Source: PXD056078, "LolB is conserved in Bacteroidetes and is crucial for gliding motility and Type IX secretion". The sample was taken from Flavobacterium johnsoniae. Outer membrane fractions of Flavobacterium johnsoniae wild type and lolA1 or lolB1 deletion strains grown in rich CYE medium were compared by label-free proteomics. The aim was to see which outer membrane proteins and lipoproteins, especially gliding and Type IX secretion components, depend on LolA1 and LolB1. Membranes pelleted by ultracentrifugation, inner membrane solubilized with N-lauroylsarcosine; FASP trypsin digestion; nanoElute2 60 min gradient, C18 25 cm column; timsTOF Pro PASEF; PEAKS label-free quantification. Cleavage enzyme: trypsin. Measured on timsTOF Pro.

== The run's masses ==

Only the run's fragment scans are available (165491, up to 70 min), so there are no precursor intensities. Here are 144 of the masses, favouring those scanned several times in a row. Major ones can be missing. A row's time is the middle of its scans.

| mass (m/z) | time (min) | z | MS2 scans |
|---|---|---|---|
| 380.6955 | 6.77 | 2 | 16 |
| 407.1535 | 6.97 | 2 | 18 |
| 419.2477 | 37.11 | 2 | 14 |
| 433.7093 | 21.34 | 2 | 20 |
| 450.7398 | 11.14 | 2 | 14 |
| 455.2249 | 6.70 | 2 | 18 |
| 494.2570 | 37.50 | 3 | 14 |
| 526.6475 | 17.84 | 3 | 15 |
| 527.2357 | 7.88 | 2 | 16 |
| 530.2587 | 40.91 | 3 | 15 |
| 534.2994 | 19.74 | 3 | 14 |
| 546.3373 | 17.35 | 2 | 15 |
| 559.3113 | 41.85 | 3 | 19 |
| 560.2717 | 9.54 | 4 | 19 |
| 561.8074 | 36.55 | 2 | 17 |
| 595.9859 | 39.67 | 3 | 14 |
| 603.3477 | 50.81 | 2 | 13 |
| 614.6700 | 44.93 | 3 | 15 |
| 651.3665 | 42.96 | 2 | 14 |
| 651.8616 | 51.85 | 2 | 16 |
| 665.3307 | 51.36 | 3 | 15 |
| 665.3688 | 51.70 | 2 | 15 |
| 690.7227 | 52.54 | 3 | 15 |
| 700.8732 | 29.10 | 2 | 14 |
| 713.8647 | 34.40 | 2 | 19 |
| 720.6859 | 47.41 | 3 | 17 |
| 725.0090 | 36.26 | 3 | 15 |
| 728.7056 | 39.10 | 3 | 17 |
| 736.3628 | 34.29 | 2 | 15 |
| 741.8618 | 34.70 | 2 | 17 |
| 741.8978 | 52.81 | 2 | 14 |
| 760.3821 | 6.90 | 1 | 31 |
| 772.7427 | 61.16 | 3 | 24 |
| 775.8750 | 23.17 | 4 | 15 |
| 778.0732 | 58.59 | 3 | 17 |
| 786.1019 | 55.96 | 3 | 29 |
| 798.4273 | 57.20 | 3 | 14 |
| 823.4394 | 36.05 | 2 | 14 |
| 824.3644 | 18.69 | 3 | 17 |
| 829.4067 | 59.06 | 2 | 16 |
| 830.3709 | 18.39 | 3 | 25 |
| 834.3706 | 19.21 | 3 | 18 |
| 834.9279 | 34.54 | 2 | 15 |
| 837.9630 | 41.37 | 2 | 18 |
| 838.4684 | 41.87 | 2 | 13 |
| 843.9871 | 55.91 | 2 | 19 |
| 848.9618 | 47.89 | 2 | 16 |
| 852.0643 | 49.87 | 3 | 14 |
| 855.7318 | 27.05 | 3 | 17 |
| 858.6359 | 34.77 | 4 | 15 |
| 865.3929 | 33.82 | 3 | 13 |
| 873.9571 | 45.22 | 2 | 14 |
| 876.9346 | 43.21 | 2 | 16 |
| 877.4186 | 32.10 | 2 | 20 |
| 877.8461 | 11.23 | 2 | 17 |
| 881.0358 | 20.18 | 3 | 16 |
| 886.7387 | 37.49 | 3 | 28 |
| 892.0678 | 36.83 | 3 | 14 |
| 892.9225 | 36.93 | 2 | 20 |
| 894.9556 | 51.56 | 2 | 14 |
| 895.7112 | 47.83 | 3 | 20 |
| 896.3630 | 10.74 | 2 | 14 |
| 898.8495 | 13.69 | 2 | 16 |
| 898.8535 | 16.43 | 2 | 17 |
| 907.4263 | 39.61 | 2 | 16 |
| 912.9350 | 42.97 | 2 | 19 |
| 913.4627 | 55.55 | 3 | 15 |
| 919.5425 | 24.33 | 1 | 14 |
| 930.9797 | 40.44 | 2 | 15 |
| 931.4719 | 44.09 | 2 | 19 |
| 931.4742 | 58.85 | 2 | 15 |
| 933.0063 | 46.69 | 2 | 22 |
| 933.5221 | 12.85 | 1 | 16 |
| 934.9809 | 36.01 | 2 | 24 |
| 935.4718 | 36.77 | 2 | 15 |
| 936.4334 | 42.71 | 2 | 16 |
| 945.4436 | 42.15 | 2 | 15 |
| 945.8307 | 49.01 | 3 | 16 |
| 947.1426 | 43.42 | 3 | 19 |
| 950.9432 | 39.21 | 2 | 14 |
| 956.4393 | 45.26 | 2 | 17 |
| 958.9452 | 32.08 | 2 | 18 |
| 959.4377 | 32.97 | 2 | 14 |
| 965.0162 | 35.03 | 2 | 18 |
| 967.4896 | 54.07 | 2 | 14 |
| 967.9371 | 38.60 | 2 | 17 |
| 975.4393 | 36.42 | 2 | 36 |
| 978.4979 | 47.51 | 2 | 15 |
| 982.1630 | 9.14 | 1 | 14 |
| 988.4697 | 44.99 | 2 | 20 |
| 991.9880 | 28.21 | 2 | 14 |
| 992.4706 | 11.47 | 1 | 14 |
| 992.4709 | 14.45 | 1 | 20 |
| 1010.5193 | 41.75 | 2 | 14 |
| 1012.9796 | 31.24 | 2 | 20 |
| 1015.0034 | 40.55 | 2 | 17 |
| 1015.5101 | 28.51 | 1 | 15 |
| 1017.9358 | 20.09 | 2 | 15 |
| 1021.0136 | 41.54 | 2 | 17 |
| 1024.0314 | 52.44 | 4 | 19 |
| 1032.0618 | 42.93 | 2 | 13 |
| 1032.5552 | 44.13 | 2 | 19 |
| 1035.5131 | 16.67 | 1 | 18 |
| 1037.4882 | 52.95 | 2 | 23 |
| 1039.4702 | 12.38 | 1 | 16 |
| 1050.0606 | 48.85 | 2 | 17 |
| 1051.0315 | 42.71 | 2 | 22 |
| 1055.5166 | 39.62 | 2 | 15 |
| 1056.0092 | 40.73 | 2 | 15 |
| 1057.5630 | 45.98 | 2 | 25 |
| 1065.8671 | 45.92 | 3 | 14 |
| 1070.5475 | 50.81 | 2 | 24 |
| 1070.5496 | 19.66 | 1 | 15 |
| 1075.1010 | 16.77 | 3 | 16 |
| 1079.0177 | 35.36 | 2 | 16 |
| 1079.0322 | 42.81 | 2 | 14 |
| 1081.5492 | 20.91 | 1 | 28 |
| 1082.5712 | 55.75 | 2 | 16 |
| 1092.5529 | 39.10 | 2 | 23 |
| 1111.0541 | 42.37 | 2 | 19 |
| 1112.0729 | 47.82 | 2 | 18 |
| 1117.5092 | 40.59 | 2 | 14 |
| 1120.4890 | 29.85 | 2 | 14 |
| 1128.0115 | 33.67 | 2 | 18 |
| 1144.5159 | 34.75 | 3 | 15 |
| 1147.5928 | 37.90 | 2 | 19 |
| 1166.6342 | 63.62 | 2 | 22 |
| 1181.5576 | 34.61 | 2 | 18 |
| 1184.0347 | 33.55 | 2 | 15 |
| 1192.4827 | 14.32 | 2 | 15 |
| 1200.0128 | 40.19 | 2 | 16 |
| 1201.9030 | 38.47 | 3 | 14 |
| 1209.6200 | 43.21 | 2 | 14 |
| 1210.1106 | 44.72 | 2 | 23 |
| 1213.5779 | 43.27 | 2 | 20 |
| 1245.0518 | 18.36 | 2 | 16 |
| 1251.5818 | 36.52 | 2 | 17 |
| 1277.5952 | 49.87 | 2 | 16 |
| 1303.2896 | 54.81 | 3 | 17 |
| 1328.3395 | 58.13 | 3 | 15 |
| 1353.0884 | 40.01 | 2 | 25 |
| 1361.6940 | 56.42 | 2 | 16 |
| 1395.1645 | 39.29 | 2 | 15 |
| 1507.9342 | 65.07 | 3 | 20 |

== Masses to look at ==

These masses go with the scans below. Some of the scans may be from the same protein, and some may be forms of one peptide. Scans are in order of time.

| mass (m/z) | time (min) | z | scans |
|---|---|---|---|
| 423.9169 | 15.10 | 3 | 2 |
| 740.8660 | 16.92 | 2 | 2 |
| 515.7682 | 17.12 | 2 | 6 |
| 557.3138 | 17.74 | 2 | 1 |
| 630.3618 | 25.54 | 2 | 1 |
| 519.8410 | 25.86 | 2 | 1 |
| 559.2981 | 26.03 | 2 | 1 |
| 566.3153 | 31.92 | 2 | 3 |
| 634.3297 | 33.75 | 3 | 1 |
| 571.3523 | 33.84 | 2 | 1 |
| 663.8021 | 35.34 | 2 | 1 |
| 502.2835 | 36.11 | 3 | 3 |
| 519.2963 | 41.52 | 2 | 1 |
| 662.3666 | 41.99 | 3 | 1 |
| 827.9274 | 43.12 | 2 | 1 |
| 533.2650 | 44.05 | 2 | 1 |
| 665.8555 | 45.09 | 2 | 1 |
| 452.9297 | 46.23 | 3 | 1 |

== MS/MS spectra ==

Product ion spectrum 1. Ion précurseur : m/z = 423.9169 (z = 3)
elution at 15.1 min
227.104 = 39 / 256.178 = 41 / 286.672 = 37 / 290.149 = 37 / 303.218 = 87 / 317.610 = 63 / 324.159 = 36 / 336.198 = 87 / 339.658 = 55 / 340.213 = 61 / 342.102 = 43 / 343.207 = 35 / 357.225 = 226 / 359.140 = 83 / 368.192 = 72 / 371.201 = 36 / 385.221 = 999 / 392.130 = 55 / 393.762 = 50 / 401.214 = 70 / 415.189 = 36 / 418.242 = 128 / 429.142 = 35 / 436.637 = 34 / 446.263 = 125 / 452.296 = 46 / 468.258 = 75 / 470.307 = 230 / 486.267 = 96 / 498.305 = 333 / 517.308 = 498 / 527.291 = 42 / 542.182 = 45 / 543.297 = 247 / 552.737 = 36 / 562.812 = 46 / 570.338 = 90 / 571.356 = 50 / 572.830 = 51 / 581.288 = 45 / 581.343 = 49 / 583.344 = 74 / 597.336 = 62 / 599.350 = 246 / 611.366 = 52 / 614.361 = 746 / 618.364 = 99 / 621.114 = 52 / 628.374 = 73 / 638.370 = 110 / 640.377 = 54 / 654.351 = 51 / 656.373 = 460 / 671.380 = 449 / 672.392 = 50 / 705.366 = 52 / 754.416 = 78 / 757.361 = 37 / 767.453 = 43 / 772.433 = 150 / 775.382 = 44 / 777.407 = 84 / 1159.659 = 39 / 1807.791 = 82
Assigned peaks: 303.218 = y2, 418.242 = y3, 517.308 = y4, 614.361 = y5, 671.380 = y6, 336.198 = y6 2+, 772.433 = y7, 256.178 = b2, 385.221 = b3, 498.305 = b4, 599.350 = b5, 656.373 = b6, 401.214 = y3-NH3, 597.336 = y5-NH3, 654.351 = y6-NH3, 754.416 = y7-H2O, 368.192 = b3-NH3, 581.343 = b5-H2O, 638.370 = b6-H2O, 357.225 = a3, 470.307 = a4, 571.356 = a5, 468.258 = int(PVDR)
Candidates, best first:
- RVEITGPVDRK	near certain

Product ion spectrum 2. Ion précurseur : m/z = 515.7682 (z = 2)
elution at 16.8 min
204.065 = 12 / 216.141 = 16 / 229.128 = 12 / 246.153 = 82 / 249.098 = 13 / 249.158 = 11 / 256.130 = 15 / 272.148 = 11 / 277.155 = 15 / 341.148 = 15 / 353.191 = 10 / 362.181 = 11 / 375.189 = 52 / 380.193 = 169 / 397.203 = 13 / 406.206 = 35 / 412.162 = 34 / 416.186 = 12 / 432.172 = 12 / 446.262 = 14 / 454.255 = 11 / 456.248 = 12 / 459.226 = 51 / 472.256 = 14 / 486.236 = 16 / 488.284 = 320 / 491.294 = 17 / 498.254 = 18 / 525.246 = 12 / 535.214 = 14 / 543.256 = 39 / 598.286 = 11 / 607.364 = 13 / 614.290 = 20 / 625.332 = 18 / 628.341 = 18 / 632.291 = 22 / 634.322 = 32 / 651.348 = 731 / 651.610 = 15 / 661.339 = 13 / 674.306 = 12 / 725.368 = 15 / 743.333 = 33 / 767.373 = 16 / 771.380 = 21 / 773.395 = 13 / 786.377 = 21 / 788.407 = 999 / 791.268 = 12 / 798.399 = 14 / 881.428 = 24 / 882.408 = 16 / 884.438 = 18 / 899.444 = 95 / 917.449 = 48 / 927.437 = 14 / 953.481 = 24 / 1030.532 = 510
Assigned peaks: 246.153 = y2, 488.284 = y4, 651.348 = y5, 788.407 = y6, 917.449 = y7, 459.226 = y7 2+, 380.193 = b3, 543.256 = b4, 229.128 = y2-NH3, 634.322 = y5-NH3, 771.380 = y6-NH3, 899.444 = y7-H2O, 362.181 = b3-H2O, 525.246 = b4-H2O, 767.373 = b6-H2O, 1030.532 = p, 249.158 = int(YL-CO), 277.155 = int(YL)
Candidates, best first:
- LEHYLEAR	near certain

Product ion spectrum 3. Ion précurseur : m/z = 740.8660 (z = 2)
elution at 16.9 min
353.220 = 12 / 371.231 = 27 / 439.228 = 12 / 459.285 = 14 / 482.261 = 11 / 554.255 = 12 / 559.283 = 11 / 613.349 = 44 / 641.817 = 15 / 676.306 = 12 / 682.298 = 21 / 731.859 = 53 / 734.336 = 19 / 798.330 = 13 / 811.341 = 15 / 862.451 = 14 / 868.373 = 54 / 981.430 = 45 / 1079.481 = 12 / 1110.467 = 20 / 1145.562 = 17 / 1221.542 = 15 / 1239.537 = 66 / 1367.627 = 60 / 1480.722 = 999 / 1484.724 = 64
Assigned peaks: 682.298 = y5, 811.341 = y6, 868.373 = y7, 1239.537 = y10, 1367.627 = y11, 371.231 = b3, 613.349 = b5, 1221.542 = y10-H2O, 353.220 = b3-H2O, 482.261 = b4-H2O, 731.859 = p-H2O 2+
Candidates, best first:
- IKEELGEENYEK	toss-up
- IKEEIGEENYEK	toss-up
Mass alone cannot separate the I and L versions.

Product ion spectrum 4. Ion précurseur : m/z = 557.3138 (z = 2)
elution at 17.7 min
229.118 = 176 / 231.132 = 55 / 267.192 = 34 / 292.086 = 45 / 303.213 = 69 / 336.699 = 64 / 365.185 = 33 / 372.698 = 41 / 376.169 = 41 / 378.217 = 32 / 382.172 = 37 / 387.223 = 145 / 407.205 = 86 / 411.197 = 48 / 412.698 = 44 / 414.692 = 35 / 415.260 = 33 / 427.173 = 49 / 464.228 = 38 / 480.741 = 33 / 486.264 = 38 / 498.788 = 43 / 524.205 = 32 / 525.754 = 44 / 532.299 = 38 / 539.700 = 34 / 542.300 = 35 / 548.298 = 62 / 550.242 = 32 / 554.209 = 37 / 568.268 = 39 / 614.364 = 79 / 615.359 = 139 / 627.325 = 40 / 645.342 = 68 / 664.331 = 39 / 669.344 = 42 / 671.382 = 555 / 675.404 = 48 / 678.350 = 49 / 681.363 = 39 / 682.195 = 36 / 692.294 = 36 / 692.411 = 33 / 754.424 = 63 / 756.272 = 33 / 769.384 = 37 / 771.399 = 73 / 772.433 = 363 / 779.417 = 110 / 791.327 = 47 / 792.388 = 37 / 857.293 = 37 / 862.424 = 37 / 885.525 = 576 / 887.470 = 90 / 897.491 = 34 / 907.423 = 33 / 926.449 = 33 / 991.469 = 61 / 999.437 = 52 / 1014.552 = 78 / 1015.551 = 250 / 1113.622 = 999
Compared with scan 1, the neutral mass is about 156.12 Da lighter. Shared peaks include scan 1's y2, y5, y6 and y7.
Assigned peaks: 303.213 = y2, 614.364 = y5, 671.382 = y6, 772.433 = y7, 885.525 = y8, 1014.552 = y9, 229.118 = b2, 754.424 = y7-H2O, 1113.622 = p
Candidates, best first:
- VEITGPVDRK	near certain

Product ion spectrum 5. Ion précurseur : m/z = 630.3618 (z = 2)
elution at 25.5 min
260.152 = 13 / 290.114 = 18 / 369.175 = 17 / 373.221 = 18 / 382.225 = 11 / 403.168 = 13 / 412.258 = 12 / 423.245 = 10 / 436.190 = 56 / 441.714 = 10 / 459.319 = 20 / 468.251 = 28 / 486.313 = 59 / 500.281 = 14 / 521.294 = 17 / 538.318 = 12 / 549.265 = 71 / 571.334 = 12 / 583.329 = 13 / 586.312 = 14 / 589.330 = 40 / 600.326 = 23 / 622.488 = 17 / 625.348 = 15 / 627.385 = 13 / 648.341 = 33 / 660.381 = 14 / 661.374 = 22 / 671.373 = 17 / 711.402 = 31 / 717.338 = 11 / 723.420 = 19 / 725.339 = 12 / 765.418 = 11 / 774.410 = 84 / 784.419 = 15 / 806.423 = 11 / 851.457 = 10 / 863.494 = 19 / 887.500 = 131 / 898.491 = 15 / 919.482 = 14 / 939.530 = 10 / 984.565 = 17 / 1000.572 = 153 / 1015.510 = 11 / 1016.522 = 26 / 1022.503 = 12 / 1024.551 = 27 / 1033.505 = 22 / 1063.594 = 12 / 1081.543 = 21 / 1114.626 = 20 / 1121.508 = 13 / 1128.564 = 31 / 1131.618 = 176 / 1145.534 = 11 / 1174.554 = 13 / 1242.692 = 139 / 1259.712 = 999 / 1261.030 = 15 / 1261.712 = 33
Assigned peaks: 589.330 = y6, 774.410 = y8, 887.500 = y9, 1000.572 = y10, 1131.618 = y11, 373.221 = b3, 486.313 = b4, 583.329 = b5-NH3, 1024.551 = b10-H2O, 1259.712 = p, 412.258 = int(IINA)
Candidates, best first:
- KMIINALNSGAK	very likely

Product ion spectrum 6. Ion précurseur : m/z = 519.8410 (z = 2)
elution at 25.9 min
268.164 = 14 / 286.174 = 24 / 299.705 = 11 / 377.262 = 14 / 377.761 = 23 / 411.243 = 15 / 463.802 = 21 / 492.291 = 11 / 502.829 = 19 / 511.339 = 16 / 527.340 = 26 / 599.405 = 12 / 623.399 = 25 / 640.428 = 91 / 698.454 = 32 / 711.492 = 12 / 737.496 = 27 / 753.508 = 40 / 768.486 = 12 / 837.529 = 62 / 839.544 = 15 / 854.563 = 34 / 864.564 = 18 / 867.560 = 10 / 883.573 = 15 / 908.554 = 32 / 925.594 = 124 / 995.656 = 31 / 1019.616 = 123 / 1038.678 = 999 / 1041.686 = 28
Assigned peaks: 527.340 = y4, 640.428 = y5, 753.508 = y6, 377.262 = y6 2+, 854.563 = y7, 925.594 = y8, 286.174 = b3, 864.564 = b8, 411.243 = y3-NH3, 623.399 = y5-NH3, 837.529 = y7-NH3, 908.554 = y8-NH3, 268.164 = b3-H2O, 511.339 = p-NH3 2+, 1038.678 = p
Candidates, best first:
- IATLIVRPR	near certain

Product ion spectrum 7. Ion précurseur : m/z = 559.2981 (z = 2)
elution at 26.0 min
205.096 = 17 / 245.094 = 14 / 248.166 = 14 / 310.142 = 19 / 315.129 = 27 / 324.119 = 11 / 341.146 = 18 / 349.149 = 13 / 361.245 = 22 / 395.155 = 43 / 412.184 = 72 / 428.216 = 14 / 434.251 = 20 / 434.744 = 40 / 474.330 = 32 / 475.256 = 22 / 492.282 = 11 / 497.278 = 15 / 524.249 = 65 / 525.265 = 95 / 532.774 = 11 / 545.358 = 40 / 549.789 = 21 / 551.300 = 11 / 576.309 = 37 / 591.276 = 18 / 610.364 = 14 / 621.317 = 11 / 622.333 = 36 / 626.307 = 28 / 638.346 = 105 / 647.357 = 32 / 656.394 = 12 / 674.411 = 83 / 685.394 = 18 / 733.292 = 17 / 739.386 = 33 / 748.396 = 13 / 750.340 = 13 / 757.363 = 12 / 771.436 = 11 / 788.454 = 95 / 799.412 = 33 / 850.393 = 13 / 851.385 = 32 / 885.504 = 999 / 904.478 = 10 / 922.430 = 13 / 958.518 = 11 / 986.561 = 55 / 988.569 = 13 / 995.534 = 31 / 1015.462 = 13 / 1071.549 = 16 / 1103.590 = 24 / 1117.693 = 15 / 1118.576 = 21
Assigned peaks: 361.245 = y3, 474.330 = y4, 545.358 = y5, 674.411 = y6, 788.454 = y7, 885.504 = y8, 986.561 = y9, 757.363 = b7, 656.394 = y6-H2O, 771.436 = y7-NH3, 434.251 = y8-H2O 2+, 434.744 = y8-NH3 2+, 315.129 = int(NEA), 341.146 = int(PNE), 412.184 = int(PNEA), 428.216 = int(NEAL), 525.265 = int(PNEAL)
Candidates, best first:
- MTPNEALITK	near certain

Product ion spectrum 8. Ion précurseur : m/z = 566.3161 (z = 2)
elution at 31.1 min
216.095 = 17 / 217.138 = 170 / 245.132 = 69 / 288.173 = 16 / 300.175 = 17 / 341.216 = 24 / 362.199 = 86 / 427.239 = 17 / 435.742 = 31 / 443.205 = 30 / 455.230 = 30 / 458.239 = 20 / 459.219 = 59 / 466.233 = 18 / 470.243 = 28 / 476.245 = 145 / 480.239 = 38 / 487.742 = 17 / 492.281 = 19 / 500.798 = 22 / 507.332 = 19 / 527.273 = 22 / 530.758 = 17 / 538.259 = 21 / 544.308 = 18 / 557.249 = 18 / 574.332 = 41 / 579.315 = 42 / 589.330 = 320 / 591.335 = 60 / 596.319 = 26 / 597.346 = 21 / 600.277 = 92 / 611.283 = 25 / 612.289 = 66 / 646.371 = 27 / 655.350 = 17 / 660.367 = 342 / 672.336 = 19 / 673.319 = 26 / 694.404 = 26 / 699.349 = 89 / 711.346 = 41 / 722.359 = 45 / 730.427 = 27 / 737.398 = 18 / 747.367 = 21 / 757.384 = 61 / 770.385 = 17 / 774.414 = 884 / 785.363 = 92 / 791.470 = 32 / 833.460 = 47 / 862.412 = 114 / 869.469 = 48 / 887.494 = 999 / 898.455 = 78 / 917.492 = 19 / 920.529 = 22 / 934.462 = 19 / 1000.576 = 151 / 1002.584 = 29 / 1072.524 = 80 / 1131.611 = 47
Against scan 5, this peptide measures about 128.09 Da lighter. Recurring here: that scan's y6, y8, y9 and y10. Moved by the same mass: scan 5's b3 to 245.132 (b2 here).
Assigned peaks: 362.199 = y4, 476.245 = y5, 589.330 = y6, 660.367 = y7, 774.414 = y8, 887.494 = y9, 1000.576 = y10, 500.798 = y10 2+, 245.132 = b2, 458.239 = y5-H2O, 459.219 = y5-NH3, 757.384 = y8-NH3, 435.742 = y9-NH3 2+, 492.281 = y10-NH3 2+, 455.230 = b4-NH3, 217.138 = a2, 1131.611 = p, 341.216 = int(IIN)
Candidates, best first:
- MIINALNSGAK	near certain

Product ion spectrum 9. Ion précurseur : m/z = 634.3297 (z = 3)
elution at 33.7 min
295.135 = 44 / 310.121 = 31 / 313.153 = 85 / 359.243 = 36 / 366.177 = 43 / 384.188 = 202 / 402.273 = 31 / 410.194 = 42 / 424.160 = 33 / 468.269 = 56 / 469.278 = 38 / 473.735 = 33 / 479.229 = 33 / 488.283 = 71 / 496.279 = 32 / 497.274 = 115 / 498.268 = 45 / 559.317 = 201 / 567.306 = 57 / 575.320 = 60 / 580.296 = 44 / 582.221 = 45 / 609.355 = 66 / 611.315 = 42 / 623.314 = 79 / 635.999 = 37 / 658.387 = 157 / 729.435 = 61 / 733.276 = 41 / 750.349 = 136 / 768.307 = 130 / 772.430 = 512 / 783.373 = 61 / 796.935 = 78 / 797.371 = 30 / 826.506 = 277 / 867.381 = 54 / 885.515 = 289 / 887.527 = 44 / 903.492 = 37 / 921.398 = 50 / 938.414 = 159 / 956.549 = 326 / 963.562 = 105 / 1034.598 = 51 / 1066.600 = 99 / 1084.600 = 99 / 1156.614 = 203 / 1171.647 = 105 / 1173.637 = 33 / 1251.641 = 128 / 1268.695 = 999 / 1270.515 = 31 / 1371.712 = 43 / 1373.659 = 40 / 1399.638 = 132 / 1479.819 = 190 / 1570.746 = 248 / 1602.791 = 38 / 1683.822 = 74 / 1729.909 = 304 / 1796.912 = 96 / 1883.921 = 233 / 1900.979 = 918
Assigned peaks: 402.273 = y4, 826.506 = y8, 963.562 = y9, 1034.598 = y10, 796.935 = y15 2+, 1729.909 = y16, 424.160 = b4, 582.221 = b6, 768.307 = b7, 867.381 = b8, 938.414 = b9, 750.349 = b14 2+, 1570.746 = b15, 1683.822 = b16, 921.398 = b9-NH3, 1270.515 = b12-NH3, 1900.979 = p, 496.279 = int(PDLVA)
Candidates, best first:
- NGHDGTWVAHPDLVAIAK	near certain

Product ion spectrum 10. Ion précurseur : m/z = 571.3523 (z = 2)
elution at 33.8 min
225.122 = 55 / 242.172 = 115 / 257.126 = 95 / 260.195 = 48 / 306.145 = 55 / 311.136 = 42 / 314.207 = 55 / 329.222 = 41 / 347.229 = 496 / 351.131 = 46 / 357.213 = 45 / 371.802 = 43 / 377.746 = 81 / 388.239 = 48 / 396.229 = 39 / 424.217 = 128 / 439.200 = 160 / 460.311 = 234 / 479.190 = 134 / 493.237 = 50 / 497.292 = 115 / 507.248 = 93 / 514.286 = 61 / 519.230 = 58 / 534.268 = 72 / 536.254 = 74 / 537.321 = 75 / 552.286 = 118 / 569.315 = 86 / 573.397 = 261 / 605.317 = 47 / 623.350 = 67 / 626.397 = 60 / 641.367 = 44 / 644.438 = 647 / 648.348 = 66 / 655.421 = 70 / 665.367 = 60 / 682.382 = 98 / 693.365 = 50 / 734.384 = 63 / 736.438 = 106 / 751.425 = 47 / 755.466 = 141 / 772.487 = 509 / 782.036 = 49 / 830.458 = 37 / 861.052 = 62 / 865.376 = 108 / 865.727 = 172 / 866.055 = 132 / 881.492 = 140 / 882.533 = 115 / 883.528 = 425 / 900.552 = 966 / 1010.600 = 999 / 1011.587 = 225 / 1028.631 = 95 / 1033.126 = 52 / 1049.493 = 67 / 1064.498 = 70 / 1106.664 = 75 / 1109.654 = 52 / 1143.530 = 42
Assigned peaks: 260.195 = y2, 347.229 = y3, 460.311 = y4, 573.397 = y5, 644.438 = y6, 772.487 = y7, 900.552 = y8, 569.315 = b5, 682.382 = b6, 329.222 = y3-H2O, 314.207 = y6-NH3 2+, 755.466 = y7-NH3, 377.746 = y7-H2O 2+, 882.533 = y8-H2O, 883.528 = y8-NH3, 1010.600 = y9-H2O, 1011.587 = y9-NH3, 225.122 = b2-NH3, 552.286 = b5-NH3, 665.367 = b6-NH3, 257.126 = int(QQ)
Candidates, best first:
- IQQQALLSLK	near certain

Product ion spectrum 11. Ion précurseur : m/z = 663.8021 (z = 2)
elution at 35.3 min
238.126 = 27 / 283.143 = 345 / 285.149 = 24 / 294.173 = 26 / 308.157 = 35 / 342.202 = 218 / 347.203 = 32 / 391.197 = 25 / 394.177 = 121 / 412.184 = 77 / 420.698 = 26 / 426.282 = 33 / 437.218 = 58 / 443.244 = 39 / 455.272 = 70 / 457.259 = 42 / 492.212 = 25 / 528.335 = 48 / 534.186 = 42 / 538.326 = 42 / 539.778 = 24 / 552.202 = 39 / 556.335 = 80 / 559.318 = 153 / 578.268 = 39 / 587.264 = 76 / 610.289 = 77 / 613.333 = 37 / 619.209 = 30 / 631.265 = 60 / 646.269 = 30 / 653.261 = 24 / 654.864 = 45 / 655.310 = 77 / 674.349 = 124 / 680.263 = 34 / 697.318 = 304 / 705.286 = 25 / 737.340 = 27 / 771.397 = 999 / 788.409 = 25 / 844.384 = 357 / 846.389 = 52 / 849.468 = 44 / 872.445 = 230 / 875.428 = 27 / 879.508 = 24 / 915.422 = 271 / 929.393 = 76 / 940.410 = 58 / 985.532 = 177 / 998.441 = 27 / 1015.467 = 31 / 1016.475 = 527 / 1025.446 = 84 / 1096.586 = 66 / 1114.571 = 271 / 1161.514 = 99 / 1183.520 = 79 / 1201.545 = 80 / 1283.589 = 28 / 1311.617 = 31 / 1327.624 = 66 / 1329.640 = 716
Assigned peaks: 610.289 = y5, 697.318 = y6, 844.384 = y7, 915.422 = y8, 1016.475 = y9, 412.184 = b3, 391.197 = y3-H2O, 1161.514 = y10-H2O, 394.177 = b3-H2O, 283.143 = a2
Candidates, best first:
- FYTAFSNSDFK	near certain

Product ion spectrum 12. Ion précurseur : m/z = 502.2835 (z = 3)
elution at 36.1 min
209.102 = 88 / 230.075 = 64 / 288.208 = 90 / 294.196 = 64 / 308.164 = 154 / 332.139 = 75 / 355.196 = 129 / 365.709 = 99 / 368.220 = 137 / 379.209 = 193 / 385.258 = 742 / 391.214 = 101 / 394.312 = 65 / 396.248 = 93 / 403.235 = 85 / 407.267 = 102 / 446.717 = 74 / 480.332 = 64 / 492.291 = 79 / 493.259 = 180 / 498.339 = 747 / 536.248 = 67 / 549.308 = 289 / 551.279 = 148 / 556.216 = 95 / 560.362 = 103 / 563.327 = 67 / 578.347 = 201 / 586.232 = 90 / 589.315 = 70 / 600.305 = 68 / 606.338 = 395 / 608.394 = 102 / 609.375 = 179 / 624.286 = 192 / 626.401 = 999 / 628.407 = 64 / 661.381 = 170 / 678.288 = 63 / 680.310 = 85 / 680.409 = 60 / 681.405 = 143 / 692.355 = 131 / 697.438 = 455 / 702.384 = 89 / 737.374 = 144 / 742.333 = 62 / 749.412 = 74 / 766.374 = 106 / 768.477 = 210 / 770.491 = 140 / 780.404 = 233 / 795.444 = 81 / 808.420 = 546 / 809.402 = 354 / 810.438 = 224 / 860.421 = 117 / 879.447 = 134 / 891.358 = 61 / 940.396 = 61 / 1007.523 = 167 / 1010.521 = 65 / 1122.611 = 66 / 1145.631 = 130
Assigned peaks: 288.208 = y2, 385.258 = y3, 498.339 = y4, 626.401 = y5, 697.438 = y6, 768.477 = y7, 379.209 = b4, 492.291 = b5, 549.308 = b6, 606.338 = b7, 737.374 = b8, 808.420 = b9, 879.447 = b10, 1007.523 = b11, 480.332 = y4-H2O, 609.375 = y5-NH3, 680.409 = y6-NH3, 578.347 = a7, 209.102 = int(HA)
Candidates, best first:
- GIHAIGGMAAQIPIR	near certain

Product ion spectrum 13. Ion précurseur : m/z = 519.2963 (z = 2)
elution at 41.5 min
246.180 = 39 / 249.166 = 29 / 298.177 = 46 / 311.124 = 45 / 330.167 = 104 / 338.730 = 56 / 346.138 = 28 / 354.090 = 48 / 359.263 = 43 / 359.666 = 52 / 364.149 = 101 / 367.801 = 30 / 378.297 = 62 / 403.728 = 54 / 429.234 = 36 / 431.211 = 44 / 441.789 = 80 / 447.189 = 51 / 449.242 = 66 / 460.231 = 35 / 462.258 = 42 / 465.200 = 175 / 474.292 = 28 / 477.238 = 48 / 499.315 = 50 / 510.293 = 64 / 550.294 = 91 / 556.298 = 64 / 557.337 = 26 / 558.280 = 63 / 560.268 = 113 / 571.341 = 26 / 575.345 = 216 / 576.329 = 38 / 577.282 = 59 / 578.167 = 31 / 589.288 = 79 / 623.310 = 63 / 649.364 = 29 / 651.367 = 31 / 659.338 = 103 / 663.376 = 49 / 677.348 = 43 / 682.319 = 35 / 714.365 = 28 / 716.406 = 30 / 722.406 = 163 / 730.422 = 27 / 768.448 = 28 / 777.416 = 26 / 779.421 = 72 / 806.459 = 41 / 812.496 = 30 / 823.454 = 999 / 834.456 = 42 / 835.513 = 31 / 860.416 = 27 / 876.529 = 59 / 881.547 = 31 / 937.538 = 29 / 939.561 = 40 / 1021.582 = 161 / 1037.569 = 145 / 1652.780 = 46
Assigned peaks: 246.180 = y2, 359.263 = y3, 474.292 = y4, 575.345 = y5, 722.406 = y6, 823.454 = y7, 298.177 = b3-H2O, 510.293 = p-H2O 2+, 330.167 = int(TDL), 346.138 = int(FTD-H2O), 364.149 = int(FTD), 429.234 = int(TDLV), 465.200 = int(TFTD)
Candidates, best first:
- TITFTDLVK	near certain

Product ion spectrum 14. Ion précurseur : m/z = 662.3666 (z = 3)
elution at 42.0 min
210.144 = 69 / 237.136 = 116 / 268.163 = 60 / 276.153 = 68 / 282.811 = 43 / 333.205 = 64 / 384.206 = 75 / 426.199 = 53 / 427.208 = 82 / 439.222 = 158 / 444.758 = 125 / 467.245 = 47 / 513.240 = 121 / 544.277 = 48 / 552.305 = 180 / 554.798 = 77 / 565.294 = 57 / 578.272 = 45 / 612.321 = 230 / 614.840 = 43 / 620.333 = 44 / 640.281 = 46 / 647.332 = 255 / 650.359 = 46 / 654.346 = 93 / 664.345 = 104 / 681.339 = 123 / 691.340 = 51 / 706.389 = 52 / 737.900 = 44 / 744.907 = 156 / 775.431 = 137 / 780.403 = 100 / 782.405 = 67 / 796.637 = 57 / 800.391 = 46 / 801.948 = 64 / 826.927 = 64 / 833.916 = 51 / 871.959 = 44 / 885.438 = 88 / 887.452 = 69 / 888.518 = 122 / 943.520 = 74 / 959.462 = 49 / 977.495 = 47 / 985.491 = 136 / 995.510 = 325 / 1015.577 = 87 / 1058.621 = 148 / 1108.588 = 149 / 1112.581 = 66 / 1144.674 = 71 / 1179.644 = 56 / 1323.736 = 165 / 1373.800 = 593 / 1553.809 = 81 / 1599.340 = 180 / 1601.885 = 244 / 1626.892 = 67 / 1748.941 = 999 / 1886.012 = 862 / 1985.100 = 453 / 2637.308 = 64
Assigned peaks: 647.332 = y6, 775.431 = y7, 888.518 = y8, 444.758 = y8 2+, 1058.621 = y10, 1373.800 = y13, 744.907 = y14 2+, 1601.885 = y15, 1748.941 = y16, 1886.012 = y17, 943.520 = y17 2+, 237.136 = b2, 384.206 = b3, 612.321 = b5, 780.403 = b7, 826.927 = b15 2+
Candidates, best first:
- VHFIDPAFGLLKGEQVSK	near certain

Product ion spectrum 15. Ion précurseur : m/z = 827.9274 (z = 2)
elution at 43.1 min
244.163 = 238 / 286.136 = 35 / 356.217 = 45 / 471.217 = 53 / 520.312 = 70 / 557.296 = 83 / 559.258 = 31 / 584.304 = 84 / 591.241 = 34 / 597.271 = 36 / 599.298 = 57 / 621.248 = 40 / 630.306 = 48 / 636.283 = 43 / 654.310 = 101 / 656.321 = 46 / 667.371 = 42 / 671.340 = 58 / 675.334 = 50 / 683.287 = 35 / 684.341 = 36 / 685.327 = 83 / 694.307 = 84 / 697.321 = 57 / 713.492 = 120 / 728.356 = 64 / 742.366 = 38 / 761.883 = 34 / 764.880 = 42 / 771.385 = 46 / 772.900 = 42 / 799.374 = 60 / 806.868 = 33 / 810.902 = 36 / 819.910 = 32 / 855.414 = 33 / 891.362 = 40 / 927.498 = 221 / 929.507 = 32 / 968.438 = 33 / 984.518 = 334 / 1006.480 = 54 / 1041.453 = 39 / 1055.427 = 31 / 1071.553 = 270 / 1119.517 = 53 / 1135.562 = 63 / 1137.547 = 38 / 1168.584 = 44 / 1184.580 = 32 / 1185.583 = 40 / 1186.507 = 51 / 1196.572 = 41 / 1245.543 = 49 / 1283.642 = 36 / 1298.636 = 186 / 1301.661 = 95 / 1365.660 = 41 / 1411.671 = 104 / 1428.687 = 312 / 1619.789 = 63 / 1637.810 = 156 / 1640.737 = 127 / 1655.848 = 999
Assigned peaks: 244.163 = y2, 520.312 = y4, 667.371 = y5, 927.498 = y7, 984.518 = y8, 1071.553 = y9, 1185.583 = y10, 1428.687 = y12, 771.385 = y13 2+, 356.217 = b3, 584.304 = b5, 671.340 = b6, 728.356 = b7, 1411.671 = b12, 1168.584 = y10-NH3, 654.310 = b6-NH3, 471.217 = int(LENN), 684.341 = int(PYFYI)
Candidates, best first:
- LLENNSGPYFYIPK	near certain

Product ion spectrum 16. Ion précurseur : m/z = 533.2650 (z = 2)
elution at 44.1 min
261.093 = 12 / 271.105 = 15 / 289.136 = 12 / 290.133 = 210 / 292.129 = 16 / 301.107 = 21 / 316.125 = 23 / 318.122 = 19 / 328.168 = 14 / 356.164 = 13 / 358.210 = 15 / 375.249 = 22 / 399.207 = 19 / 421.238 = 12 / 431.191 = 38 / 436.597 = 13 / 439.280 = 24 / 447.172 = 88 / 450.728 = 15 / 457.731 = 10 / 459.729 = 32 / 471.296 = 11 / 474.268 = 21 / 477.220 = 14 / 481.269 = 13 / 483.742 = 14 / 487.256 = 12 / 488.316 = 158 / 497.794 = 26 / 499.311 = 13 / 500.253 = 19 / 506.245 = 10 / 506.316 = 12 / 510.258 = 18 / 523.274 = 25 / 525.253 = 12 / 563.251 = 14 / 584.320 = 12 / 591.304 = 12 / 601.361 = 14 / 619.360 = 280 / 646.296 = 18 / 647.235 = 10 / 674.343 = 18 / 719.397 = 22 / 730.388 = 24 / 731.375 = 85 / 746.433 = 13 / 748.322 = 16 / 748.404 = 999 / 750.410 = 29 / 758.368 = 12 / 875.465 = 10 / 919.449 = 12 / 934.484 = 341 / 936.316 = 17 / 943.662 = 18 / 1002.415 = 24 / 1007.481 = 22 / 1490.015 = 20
Assigned peaks: 488.316 = y4, 619.360 = y5, 748.404 = y6, 934.484 = y7, 318.122 = b2, 447.172 = b3, 358.210 = y3-NH3, 471.296 = y4-NH3, 730.388 = y6-H2O, 731.375 = y6-NH3, 290.133 = a2, 261.093 = int(EM), 487.256 = int(EMLL)
Candidates, best first:
- MWEMLLSR	near certain

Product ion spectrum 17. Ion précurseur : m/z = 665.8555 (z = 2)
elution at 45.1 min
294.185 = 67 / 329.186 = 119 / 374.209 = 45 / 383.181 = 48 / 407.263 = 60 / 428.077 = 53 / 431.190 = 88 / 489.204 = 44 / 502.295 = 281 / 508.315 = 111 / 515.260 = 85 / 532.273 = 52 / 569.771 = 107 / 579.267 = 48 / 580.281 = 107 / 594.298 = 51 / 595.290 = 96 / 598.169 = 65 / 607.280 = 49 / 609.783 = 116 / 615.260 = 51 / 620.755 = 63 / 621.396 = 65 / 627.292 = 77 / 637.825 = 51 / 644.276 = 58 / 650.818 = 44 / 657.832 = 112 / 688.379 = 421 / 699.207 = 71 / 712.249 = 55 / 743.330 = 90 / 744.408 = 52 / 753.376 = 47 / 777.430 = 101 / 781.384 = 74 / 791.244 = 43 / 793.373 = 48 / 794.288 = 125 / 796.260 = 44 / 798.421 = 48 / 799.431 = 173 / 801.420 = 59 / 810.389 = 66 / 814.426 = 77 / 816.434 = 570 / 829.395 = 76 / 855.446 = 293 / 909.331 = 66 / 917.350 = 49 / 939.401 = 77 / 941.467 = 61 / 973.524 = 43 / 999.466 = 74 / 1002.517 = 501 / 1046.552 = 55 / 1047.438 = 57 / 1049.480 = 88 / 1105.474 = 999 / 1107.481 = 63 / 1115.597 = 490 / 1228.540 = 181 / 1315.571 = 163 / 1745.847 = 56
Assigned peaks: 502.295 = y4, 688.379 = y5, 816.434 = y6, 1002.517 = y7, 1115.597 = y8, 329.186 = b3, 515.260 = b4, 829.395 = b6
Candidates, best first:
- SQLWQWLQNK	very likely

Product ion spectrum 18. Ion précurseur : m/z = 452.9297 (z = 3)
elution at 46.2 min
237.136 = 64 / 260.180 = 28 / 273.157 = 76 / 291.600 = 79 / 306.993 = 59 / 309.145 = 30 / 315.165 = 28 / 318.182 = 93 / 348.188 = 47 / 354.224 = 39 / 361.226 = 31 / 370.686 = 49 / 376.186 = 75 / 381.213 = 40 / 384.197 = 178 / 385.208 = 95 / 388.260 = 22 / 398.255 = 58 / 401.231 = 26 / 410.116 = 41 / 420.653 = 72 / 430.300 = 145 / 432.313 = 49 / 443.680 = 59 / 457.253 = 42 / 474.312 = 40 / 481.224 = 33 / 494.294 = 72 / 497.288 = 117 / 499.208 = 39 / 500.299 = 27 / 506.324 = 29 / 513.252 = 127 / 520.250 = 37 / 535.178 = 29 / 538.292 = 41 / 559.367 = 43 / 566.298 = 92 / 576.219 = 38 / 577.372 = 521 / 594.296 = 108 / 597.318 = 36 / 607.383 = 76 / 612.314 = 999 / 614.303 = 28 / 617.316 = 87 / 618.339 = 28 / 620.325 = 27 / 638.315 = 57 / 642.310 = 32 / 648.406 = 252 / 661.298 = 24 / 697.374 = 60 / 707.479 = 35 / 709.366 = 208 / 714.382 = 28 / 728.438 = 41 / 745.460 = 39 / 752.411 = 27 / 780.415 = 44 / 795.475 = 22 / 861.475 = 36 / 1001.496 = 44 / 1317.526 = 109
Compared with scan 14, this peptide measures about 628.31 Da lighter. The peaks in common include that scan's b2, b3, b5 and b7. Moved by the same mass: scan 14's y10 to 430.300 (y4 here).
Assigned peaks: 430.300 = y4, 577.372 = y5, 648.406 = y6, 745.460 = y7, 237.136 = b2, 384.197 = b3, 497.288 = b4, 612.314 = b5, 709.366 = b6, 780.415 = b7, 728.438 = y7-NH3, 594.296 = b5-H2O, 752.411 = a7, 318.182 = int(FGL), 376.186 = int(FID)
Candidates, best first:
- VHFIDPAFGLLK	near certain

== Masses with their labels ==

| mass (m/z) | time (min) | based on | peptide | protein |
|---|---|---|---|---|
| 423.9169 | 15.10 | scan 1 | RVEITGPVDRK | Malate synthase (A5FJ45) |
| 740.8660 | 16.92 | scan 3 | IKEELGEENYEK (I or L uncertain) | Malate synthase (A5FJ45) |
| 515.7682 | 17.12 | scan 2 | LEHYLEAR | Malate synthase (A5FJ45) |
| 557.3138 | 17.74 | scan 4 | VEITGPVDRK | Malate synthase (A5FJ45) |
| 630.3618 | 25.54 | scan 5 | KMIINALNSGAK | Malate synthase (A5FJ45) |
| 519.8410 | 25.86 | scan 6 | IATLIVRPR | Malate synthase (A5FJ45) |
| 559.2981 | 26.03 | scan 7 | MTPNEALITK | SnoaL-like domain-containing protein (A5FG52) |
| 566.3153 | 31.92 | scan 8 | MIINALNSGAK | Malate synthase (A5FJ45) |
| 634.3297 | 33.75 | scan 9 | NGHDGTWVAHPDLVAIAK | Malate synthase (A5FJ45) |
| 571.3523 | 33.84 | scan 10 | IQQQALLSLK | SnoaL-like domain-containing protein (A5FG52) |
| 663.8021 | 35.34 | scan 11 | FYTAFSNSDFK | SnoaL-like domain-containing protein (A5FG52) |
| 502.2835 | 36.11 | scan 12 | GIHAIGGMAAQIPIR | Malate synthase (A5FJ45) |
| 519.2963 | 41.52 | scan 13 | TITFTDLVK | Malate synthase (A5FJ45) |
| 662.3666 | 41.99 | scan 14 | VHFIDPAFGLLKGEQVSK | SnoaL-like domain-containing protein (A5FG52) |
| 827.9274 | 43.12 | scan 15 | LLENNSGPYFYIPK | Malate synthase (A5FJ45) |
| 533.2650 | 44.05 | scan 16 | MWEMLLSR | SnoaL-like domain-containing protein (A5FG52) |
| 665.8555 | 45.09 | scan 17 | SQLWQWLQNK | Malate synthase (A5FJ45) |
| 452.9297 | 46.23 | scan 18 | VHFIDPAFGLLK | SnoaL-like domain-containing protein (A5FG52) |

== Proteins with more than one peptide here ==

- Scans 1, 2, 3, 4, 5, 6, 8, 9, 12, 13, 15 and 17: 12 peptides of Malate synthase (Fjoh_1738, A5FJ45). These scans cover residues 99-120, 151-159, 169-177, 211-232, 332-346, 369-386, 464-473 and 498-509 of its 540 residues.
- Scans 7, 10, 11, 14, 16 and 18: 6 peptides of SnoaL-like domain-containing protein (Fjoh_2797, A5FG52). These scans cover residues 1-21, 31-56 and 141-150 of its 156 residues.